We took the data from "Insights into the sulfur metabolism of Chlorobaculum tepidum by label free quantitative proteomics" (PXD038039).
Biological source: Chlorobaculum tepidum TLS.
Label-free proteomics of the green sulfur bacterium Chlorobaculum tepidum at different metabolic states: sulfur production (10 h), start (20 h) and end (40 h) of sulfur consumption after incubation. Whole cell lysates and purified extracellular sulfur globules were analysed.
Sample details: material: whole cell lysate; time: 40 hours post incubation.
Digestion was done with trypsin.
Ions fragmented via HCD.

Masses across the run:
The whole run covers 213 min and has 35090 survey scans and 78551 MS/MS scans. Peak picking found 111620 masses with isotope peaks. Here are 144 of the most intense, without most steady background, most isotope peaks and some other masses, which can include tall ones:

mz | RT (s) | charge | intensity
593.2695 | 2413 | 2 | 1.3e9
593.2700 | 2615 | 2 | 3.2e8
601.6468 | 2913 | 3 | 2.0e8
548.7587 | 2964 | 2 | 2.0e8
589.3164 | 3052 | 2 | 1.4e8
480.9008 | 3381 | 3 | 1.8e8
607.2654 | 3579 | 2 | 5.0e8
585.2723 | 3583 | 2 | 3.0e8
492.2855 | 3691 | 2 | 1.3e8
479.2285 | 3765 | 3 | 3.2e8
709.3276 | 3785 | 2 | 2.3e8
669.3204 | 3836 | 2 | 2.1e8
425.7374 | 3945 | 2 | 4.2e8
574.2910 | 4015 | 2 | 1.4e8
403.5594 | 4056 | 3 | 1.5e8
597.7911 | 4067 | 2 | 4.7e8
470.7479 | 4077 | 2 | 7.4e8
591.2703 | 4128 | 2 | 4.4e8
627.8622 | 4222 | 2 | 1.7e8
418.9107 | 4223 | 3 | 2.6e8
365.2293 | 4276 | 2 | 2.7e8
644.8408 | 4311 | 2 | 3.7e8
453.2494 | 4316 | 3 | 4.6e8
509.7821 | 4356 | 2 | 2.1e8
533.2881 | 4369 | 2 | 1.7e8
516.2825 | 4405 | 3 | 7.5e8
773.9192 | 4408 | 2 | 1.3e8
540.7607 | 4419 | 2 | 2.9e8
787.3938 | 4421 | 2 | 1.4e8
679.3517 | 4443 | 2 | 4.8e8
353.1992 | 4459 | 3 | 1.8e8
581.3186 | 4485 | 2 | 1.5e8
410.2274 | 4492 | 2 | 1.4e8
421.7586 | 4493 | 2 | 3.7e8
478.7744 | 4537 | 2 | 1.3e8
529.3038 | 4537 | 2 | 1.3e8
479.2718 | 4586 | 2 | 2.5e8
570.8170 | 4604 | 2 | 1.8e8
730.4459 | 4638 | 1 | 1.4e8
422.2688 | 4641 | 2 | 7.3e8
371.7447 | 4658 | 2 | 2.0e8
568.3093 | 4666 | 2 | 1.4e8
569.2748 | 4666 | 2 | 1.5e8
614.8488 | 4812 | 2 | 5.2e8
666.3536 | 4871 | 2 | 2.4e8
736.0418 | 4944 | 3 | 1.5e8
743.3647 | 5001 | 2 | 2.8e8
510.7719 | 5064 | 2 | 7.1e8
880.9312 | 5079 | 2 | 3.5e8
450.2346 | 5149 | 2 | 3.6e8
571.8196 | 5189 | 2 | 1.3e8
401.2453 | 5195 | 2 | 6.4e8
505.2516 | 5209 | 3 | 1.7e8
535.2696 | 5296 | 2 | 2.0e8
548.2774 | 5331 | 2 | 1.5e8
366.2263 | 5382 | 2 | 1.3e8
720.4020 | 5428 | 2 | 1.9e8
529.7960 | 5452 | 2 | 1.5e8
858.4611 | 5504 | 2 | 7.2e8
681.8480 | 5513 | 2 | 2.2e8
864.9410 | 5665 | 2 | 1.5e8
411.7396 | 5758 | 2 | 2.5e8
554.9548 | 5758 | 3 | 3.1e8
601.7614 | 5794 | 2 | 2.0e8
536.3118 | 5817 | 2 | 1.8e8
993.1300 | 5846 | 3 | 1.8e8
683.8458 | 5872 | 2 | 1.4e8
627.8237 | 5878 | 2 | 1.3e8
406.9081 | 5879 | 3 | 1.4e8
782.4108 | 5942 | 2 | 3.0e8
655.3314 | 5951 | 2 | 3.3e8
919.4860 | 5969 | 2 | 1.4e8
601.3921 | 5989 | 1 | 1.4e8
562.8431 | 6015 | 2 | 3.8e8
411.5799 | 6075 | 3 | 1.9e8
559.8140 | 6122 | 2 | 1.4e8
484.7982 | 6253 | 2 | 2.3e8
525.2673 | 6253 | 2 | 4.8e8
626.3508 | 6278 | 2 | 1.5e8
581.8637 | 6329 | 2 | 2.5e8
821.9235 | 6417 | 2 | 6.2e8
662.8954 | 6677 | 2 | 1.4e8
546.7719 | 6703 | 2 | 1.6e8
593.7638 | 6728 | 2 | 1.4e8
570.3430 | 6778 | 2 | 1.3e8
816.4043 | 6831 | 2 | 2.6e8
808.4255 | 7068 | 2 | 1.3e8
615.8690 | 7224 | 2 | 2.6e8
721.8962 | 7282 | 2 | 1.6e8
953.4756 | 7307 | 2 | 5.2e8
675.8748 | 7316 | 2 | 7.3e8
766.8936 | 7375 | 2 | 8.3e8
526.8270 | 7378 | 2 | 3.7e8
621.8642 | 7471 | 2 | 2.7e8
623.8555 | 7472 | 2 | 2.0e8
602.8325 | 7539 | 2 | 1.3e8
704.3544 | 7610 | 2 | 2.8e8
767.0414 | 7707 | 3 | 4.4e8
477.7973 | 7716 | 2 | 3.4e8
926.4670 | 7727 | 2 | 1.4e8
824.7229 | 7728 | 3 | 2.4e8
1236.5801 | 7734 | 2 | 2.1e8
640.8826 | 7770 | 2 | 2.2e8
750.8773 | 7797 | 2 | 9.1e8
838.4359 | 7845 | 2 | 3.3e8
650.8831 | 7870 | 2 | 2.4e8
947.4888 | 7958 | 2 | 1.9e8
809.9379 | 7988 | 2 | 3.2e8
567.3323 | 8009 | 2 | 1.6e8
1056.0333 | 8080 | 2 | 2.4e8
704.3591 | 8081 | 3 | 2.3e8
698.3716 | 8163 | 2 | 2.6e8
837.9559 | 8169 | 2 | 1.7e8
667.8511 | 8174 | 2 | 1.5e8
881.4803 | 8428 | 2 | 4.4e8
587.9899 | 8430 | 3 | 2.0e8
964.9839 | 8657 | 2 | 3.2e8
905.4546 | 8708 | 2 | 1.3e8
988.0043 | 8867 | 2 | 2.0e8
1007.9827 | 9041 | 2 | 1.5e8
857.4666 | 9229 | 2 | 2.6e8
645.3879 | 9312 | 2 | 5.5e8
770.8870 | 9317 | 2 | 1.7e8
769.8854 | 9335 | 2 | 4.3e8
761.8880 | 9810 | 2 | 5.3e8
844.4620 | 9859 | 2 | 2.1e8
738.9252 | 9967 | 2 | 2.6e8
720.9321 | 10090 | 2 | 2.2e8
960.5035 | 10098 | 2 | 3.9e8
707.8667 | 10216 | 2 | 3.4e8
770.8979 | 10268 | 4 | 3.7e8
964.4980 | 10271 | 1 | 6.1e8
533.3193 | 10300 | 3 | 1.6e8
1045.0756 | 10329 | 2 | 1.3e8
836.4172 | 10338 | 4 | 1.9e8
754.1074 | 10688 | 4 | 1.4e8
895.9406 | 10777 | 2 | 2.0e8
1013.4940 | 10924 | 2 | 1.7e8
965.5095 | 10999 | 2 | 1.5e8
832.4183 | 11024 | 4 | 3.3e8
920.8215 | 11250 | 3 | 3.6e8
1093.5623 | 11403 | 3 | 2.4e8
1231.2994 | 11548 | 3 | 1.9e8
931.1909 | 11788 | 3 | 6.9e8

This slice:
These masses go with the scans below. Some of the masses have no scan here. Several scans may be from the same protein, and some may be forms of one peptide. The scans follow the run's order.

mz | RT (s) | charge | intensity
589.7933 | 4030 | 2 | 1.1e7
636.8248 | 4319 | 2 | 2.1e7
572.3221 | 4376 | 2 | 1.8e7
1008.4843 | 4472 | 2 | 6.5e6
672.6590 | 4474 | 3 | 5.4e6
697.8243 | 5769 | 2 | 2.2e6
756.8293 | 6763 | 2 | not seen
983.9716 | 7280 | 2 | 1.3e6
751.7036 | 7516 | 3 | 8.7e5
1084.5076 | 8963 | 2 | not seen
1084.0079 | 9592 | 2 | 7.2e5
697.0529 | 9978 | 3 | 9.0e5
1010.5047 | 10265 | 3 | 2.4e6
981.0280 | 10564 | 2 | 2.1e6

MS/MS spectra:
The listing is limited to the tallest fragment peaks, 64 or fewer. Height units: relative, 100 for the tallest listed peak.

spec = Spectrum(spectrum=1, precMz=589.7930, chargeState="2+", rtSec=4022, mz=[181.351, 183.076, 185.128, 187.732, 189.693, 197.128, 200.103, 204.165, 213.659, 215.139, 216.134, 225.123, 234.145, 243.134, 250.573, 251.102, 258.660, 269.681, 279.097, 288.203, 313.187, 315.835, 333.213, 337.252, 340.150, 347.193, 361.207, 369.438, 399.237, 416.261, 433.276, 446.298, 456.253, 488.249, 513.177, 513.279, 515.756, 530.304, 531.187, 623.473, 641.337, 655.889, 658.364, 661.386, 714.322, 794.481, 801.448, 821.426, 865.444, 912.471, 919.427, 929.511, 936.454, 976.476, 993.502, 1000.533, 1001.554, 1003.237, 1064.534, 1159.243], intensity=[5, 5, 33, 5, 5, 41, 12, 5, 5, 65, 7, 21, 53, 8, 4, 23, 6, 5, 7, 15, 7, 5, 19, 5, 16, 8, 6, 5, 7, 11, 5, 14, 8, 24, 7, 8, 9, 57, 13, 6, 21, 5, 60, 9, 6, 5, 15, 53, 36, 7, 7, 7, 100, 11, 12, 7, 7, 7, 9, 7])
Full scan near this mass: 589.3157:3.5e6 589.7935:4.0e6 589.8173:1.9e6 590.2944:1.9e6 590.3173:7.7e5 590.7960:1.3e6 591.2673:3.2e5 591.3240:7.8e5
Candidates:
1. EIDYQNQLR [0.99]
Protein: Outer membrane protein, putative (CT0107, Q8KG61)
Fragment ions: 936.454 is y7, 215.139 is a2, 658.364 is y5, 530.304 is y4, 821.426 is y6, 251.102 is DY-CO internal, 225.123 is b2-H2O, 641.337 is y5-NH3, 340.150 is b3-H2O, 288.203 is y2, 416.261 is y3, 243.134 is b2, 513.279 is y4-NH3, 399.237 is y3-NH3, 279.097 is DY internal, 919.427 is y7-NH3
Looks chimeric with: IAQGM(+15.99)NTLVSK (2+), giving 185.128 is b2, 234.145 is y2, 313.187 is b3, 333.213 is y3, 446.298 is y4, 661.386 is y6, 865.444 is y8, 993.502 is y9, 1064.534 is y10

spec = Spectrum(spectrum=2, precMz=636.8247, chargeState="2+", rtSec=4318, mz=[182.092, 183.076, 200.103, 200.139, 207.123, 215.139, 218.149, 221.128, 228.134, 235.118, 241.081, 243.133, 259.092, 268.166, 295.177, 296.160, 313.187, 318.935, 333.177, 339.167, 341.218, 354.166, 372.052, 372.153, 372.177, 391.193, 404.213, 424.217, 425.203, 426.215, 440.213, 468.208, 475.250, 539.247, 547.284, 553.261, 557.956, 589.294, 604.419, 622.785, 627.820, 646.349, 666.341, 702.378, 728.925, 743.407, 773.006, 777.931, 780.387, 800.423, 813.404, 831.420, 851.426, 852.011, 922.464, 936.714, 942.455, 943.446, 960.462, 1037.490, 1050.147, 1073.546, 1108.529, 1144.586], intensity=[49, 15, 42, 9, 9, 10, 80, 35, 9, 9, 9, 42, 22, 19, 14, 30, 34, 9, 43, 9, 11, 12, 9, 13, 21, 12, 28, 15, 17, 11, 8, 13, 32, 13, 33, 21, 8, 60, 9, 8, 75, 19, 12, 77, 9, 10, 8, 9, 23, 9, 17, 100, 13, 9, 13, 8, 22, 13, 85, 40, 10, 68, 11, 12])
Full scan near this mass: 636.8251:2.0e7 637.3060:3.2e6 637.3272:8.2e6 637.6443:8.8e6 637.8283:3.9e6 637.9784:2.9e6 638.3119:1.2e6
Candidates:
1. QALEELNAADAK [0.99]
Protein: Outer membrane protein, putative (CT0107, Q8KG61)
Fragment ions: 831.420 is y8, 960.462 is y9, 218.149 is y2, 702.378 is y7, 627.820 is precursor-H2O²⁺, 1073.546 is y10, 589.294 is y6, 182.092 is b2-H2O, 333.177 is y3, 243.133 is LE internal, 200.103 is b2, 1037.490 is b10-H2O, 313.187 is b3, 475.250 is y5, 296.160 is b3-NH3, 404.213 is y4, 780.387 is b7-H2O, 942.455 is y9-H2O, 259.092 is EE internal, 372.177 is LEE internal, 553.261 is b5-H2O, 813.404 is y8-H2O, 425.203 is b4-NH3, 183.076 is b2-NH3, 424.217 is b4-H2O, 295.177 is b3-H2O, 922.464 is b9-H2O, 851.426 is b8-H2O, 372.153 is NAAD internal, 666.341 is b6-H2O, 1144.586 is y11, 354.166 is LEE-H2O internal, 1108.529 is b11-H2O, 215.139 is LE-CO internal, 228.134 is LN internal, 200.139 is y2-H2O, 241.081 is EE-H2O internal
Looks chimeric with: TFSAPHGGGGPGSGPVGVSER (3+), giving 391.193 is y3, 547.284 is y5, 646.349 is y6, 743.407 is y7, 800.423 is y8

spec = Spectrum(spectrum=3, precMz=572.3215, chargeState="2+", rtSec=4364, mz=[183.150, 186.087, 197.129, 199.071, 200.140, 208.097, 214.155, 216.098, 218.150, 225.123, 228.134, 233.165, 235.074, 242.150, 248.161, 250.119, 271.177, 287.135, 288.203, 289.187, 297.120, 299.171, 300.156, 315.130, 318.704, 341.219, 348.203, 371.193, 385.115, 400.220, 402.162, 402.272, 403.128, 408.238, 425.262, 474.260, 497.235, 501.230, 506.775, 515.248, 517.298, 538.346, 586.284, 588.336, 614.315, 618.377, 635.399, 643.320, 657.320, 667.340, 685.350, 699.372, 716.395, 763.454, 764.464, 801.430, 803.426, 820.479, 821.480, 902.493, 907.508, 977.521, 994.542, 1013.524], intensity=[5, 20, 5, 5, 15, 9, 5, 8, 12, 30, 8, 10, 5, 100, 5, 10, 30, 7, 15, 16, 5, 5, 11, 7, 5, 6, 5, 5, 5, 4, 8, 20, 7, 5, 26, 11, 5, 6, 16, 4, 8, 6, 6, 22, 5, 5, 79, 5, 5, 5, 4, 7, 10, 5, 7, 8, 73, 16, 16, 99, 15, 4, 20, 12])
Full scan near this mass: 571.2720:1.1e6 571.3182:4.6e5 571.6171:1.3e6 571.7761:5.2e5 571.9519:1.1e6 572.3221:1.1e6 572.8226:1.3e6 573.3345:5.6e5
Candidates:
1. LQVSQADLAAK [0.99]
Protein: Outer membrane protein, putative (CT0107, Q8KG61)
Fragment ions: 242.150 is b2, 902.493 is y9, 803.426 is y8, 271.177 is y3-H2O, 225.123 is b2-NH3, 588.336 is y6, 402.272 is y4, 506.775 is y10-H2O²⁺, 289.187 is y3, 200.140 is y2-H2O, 1013.524 is y10-NH3, 218.150 is y2, 300.156 is ADL internal, 716.395 is y7, 216.098 is SQ internal, 517.298 is y5, 402.162 is SQAD internal, 228.134 is QV internal, 699.372 is y7-NH3, 315.130 is QAD internal, 287.135 is SQA internal, 341.219 is b3, 214.155 is a2, 371.193 is ADLA internal

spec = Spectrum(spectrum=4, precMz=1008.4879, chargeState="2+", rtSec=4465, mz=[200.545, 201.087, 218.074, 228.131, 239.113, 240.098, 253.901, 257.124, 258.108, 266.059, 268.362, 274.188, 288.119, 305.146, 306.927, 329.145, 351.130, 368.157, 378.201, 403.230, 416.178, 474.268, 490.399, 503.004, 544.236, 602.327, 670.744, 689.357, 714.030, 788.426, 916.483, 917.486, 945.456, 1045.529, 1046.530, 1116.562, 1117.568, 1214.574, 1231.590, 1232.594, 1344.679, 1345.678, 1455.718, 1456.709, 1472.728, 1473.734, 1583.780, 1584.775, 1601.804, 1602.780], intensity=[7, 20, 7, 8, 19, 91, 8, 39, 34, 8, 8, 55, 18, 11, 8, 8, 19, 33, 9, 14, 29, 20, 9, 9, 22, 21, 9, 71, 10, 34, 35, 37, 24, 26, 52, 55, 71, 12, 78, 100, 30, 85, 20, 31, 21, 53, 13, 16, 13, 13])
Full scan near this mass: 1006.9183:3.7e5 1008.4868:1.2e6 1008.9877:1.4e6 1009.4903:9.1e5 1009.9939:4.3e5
Candidates:
1. SAEQQQLDAEQVSQAEVR [0.99]
Protein: Outer membrane protein, putative (CT0107, Q8KG61)
Fragment ions: 1232.594 is y11 M+1, 1231.590 is y11, 1117.568 is y10 M+1, 689.357 is y6, 274.188 is y2, 1116.562 is y10, 917.486 is y8 M+1, 916.483 is y8, 788.426 is y7, 1344.679 is y12, 416.178 is b4, 1045.529 is y9, 544.236 is b5, 602.327 is y5, 1472.728 is y13, 474.268 is y4, 1455.718 is y13-NH3, 288.119 is b3, 1584.775 is y14-NH3 M+1, 403.230 is y3, 1583.780 is y14-NH3, 1214.574 is y11-NH3, 329.145 is AEQ internal

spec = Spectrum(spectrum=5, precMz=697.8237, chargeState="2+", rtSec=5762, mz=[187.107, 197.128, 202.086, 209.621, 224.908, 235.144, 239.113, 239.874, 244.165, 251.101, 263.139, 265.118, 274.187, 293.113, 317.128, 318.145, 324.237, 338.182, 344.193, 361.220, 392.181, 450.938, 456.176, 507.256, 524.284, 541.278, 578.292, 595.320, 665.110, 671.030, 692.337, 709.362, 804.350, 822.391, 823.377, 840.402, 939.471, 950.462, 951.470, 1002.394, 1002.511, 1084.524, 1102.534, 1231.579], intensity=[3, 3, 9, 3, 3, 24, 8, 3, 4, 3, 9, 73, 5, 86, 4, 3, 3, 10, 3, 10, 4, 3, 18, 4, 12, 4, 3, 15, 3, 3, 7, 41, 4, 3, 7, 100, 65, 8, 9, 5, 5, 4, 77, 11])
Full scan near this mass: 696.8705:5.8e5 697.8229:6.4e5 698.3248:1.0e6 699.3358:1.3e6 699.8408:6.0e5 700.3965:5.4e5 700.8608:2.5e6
Candidates:
1. YEYVMNAYSVR [0.99]
Protein: Outer membrane protein, putative (CT0107, Q8KG61)
Fragment ions: 840.402 is y7, 293.113 is b2, 1102.534 is y9, 265.118 is a2, 939.471 is y8, 709.362 is y6, 235.144 is YV-CO internal, 456.176 is b3, 595.320 is y5, 524.284 is y4, 1231.579 is y10, 361.220 is y3, 263.139 is YV internal, 692.337 is y6-NH3, 823.377 is y7-NH3, 274.187 is y2, 392.181 is EYV internal, 507.256 is y4-NH3, 317.128 is MNA internal, 1084.524 is y9-H2O, 187.107 is SV internal, 344.193 is y3-NH3, 822.391 is y7-H2O, 578.292 is y5-NH3, 251.101 is YS internal

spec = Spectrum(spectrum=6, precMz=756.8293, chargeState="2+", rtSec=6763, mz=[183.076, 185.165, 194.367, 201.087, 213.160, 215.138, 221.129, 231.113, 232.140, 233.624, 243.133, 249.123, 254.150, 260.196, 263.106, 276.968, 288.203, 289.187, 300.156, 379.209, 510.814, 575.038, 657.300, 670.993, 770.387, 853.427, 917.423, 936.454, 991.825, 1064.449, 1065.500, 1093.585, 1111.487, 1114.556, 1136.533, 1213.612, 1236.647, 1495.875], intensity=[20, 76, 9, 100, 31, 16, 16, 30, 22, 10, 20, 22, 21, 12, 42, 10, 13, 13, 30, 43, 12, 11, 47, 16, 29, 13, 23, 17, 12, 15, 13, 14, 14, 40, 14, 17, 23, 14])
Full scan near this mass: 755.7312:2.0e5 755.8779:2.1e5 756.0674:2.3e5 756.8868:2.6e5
Candidates:
1. FTAEM(+15.99)M(+15.99)LYDFGR [0.99]
Protein: Outer membrane protein, putative (CT0107, Q8KG61)
Fragment ions: 657.300 is y5, 379.209 is y3, 231.113 is b2-H2O, 770.387 is y6, 917.423 is y7, 232.140 is y2, 249.123 is b2, 221.129 is a2, 1064.449 is y8

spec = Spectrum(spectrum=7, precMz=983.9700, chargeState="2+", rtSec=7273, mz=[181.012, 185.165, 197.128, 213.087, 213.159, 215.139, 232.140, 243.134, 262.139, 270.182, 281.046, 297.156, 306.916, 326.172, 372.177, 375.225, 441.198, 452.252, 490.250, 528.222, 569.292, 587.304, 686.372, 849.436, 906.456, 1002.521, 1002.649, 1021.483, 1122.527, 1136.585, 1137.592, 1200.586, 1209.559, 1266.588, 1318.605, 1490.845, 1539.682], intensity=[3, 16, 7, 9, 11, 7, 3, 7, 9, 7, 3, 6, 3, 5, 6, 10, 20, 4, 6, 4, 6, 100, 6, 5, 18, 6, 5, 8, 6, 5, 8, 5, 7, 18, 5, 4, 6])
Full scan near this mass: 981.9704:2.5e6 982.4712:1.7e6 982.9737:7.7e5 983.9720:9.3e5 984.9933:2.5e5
Candidates:
1. IVGSASWGSTN(+0.98)GYVPDLDK [0.99]
Protein: Outer membrane protein, putative (CT0107, Q8KG61)
Fragment ions: 587.304 is y5, 441.198 is PDLD internal, 906.456 is y8, 1266.588 is y12, 185.165 is a2, 213.159 is b2, 375.225 is y3, 262.139 is y2, 213.087 is PD internal, 1021.483 is y9, 1209.559 is y11, 197.128 is VP internal, 270.182 is b3, 569.292 is y5-H2O, 1539.682 is y14, 1122.527 is y10, 490.250 is y4, 686.372 is y6, 326.172 is PDL internal, 849.436 is y7

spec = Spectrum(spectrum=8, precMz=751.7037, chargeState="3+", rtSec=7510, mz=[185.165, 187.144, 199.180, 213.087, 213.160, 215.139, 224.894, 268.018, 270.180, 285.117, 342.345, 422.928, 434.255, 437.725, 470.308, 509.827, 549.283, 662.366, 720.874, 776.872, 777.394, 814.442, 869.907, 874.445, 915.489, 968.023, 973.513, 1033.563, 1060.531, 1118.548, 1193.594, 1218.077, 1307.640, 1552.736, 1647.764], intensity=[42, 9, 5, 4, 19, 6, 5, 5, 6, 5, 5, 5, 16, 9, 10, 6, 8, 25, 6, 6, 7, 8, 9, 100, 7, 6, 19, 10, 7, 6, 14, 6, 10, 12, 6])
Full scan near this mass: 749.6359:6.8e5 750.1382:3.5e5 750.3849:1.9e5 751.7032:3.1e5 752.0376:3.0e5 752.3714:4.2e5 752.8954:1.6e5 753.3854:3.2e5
Relative to scan 7, this peptide measures about 286.16 Da heavier. Recurring here: scan 7's b2 and b3. Moved by the same mass: scan 7's y9 to 1307.640 (y11 here), y12 to 1552.736 (y14 here).
Candidates:
1. IVGSASWGSTNGYVPDLDKMR [0.99]
Protein: Outer membrane protein, putative (CT0107, Q8KG61)
Fragment ions: 874.445 is y7, 185.165 is a2, 662.366 is y5, 973.513 is y8, 213.160 is b2, 434.255 is y3, 1193.594 is y10, 1552.736 is y14, 1307.640 is y11, 869.907 is y15²⁺, 437.725 is y7²⁺, 549.283 is y4, 777.394 is y6, 1118.548 is y9-H2O, 270.180 is b3, 776.872 is y14²⁺, 213.087 is PD internal

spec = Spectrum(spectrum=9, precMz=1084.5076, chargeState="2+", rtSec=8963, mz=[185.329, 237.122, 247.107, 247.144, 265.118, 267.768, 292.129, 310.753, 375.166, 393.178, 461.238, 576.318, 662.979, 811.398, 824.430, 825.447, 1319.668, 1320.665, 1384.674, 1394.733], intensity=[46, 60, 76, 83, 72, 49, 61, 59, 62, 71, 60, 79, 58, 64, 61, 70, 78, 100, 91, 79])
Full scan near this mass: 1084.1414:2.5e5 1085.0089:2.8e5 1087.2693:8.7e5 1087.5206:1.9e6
Candidates:
1. AGYTYLDPVSEM(+15.99)TFGGLAMK at M+1 [0.60]
Protein: Outer membrane protein, putative (CT0107, Q8KG61), if the peptide is right
Fragment ions: 1320.665 is y13-CH4SO M+1, 576.318 is y6, 1319.668 is y13-CH4SO, 393.178 is b4, 375.166 is b4-H2O, 824.430 is y8, 292.129 is b3

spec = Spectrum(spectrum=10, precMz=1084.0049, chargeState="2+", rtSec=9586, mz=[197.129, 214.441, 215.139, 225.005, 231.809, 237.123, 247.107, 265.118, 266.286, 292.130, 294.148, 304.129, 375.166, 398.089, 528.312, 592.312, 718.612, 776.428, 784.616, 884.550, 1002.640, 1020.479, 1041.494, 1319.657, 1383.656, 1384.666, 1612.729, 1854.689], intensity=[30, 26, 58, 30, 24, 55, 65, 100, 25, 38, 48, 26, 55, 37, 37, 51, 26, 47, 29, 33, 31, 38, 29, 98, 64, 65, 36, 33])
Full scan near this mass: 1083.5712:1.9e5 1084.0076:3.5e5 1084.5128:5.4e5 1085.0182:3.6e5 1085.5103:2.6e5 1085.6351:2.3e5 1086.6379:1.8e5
Candidates:
1. AGYTYLDPVSEMTFGGLAM(+15.99)K [0.60]
Protein: Outer membrane protein, putative (CT0107, Q8KG61), if the peptide is right
Fragment ions: 1384.666 is y13 M+1, 1383.656 is y13, 375.166 is b4-H2O, 592.312 is y6, 294.148 is y2, 776.428 is y8-CH4SO, 292.130 is b3, 528.312 is y6-CH4SO

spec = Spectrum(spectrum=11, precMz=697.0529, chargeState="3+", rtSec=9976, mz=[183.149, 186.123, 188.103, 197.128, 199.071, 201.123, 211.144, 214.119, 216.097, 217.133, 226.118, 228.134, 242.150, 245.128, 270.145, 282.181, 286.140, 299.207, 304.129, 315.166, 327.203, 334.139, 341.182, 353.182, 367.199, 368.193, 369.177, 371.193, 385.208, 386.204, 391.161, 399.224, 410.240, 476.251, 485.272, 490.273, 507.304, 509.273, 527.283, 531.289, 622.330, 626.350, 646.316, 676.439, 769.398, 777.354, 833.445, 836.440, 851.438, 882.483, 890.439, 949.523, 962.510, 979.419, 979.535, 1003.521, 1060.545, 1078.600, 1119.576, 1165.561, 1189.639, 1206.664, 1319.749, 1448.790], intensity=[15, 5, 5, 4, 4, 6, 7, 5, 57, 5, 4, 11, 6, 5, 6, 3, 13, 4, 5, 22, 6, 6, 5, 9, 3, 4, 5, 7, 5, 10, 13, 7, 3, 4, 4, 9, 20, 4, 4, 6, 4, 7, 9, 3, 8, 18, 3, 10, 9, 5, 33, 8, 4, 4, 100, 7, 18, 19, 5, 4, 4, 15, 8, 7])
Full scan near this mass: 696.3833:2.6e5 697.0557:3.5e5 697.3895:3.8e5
Candidates:
1. TNVAVGVELQVPIFDGFRK [0.99]
Protein: Outer membrane protein, putative (CT0107, Q8KG61)
Fragment ions: 979.535 is y8, 216.097 is b2, 315.166 is b3, 507.304 is y4, 1078.600 is y9, 183.149 is PI-CO internal, 1206.664 is y10, 286.140 is GVE internal, 228.134 is QV internal, 386.204 is b4, 353.182 is ELQ-H2O internal, 490.273 is y8²⁺, 769.398 is y6, 1319.749 is y11, 371.193 is ELQ internal, 211.144 is PI internal, 1448.790 is y12, 399.224 is GVEL internal, 531.289 is y9-NH3²⁺, 242.150 is LQ internal, 327.203 is VAVG internal, 369.177 is b4-NH3, 186.123 is NV-CO internal, 217.133 is y3-NH3²⁺, 214.119 is NV internal, 385.208 is VGVE internal, 882.483 is y7, 188.103 is a2, 368.193 is b4-H2O, 485.272 is b5, 199.071 is b2-NH3, 962.510 is y8-NH3, 197.128 is VP internal, 622.330 is y5

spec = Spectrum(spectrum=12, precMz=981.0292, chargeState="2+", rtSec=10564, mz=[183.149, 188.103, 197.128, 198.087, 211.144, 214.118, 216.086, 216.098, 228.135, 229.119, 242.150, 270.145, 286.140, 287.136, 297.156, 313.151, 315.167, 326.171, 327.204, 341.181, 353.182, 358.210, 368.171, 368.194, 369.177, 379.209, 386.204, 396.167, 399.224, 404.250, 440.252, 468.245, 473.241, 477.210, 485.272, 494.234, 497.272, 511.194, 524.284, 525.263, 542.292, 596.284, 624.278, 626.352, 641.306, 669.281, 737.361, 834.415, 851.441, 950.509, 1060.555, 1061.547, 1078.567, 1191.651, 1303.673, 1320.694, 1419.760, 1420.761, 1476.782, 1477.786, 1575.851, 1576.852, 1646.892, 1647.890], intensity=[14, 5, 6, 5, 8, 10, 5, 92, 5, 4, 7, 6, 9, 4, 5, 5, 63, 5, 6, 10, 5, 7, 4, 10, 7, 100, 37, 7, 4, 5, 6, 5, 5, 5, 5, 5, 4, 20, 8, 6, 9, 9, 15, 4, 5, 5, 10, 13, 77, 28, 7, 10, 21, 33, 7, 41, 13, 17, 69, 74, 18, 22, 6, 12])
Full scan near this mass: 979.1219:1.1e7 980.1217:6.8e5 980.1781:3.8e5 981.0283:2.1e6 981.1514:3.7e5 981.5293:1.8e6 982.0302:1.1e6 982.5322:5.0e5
Against scan 11, this peptide measures about 128.09 Da lighter. The peaks in common include scan 11's b2, b3, b4 and b5. Moved by the same mass: scan 11's y4 to 379.209 (y3 here), y5 to 494.234 (y4 here), y6 to 641.306 (y5 here), y8 to 851.441 (y7 here), y9 to 950.509 (y8 here).
Candidates:
1. TNVAVGVELQVPIFDGFR [0.99]
Protein: Outer membrane protein, putative (CT0107, Q8KG61)
Fragment ions: 379.209 is y3, 216.098 is b2, 851.441 is y7, 1477.786 is y13 M+1, 1476.782 is y13, 315.167 is b3, 1320.694 is y11, 386.204 is b4, 1191.651 is y10, 950.509 is y8, 1576.852 is y14 M+1, 1078.567 is y9, 1575.851 is y14, 1420.761 is y12 M+1, 624.278 is y5-NH3, 183.149 is PI-CO internal, 834.415 is y7-NH3, 1419.760 is y12, 737.361 is y6-NH3, 368.194 is b4-H2O, 214.118 is NV internal, 1061.547 is y9-NH3, 286.140 is GVE internal, 542.292 is b6, 211.144 is PI internal, 524.284 is b6-H2O, 358.210 is a4, 369.177 is b4-NH3, 1060.555 is y9-H2O, 1303.673 is y11-NH3, 242.150 is LQ internal, 327.204 is VAVG internal, 525.263 is b6-NH3, 1646.892 is y15, 197.128 is VP internal, 188.103 is a2, 494.234 is y4, 485.272 is b5, 297.156 is b3-H2O, 641.306 is y5, 228.135 is QV internal, 473.241 is PIFD internal, 198.087 is b2-H2O, 468.245 is b5-NH3, 477.210 is y4-NH3, 229.119 is VE internal, 399.224 is GVEL internal

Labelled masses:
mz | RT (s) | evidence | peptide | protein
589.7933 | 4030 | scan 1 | EIDYQNQLR | Outer membrane protein, putative (Q8KG61)
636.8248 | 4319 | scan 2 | QALEELNAADAK | Outer membrane protein, putative (Q8KG61)
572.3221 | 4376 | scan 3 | LQVSQADLAAK | Outer membrane protein, putative (Q8KG61)
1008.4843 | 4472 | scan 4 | SAEQQQLDAEQVSQAEVR | Outer membrane protein, putative (Q8KG61)
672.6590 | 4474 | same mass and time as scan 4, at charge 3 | SAEQQQLDAEQVSQAEVR | Outer membrane protein, putative (Q8KG61)
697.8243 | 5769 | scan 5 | YEYVMNAYSVR | Outer membrane protein, putative (Q8KG61)
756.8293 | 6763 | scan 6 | FTAEM(+15.99)M(+15.99)LYDFGR | Outer membrane protein, putative (Q8KG61)
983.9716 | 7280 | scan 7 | IVGSASWGSTN(+0.98)GYVPDLDK | Outer membrane protein, putative (Q8KG61)
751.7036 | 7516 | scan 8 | IVGSASWGSTNGYVPDLDKMR | Outer membrane protein, putative (Q8KG61)
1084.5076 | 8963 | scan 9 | AGYTYLDPVSEM(+15.99)TFGGLAMK at M+1 (uncertain) | Outer membrane protein, putative (Q8KG61), if the peptide is right
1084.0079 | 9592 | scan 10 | AGYTYLDPVSEMTFGGLAM(+15.99)K (uncertain) | Outer membrane protein, putative (Q8KG61), if the peptide is right
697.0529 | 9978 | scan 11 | TNVAVGVELQVPIFDGFRK | Outer membrane protein, putative (Q8KG61)
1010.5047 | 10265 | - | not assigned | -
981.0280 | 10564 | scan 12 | TNVAVGVELQVPIFDGFR | Outer membrane protein, putative (Q8KG61)

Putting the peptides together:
- Scans 1, 2, 3, 4, 5, 6, 7, 8, 11 and 12: 10 peptides of Outer membrane protein, putative (CT0107, Q8KG61). These scans cover residues 40-51, 97-108, 197-205, 277-316, 329-346, 364-374 and 409-419 of its 428 residues. Scans 9 and 10 may belong here too.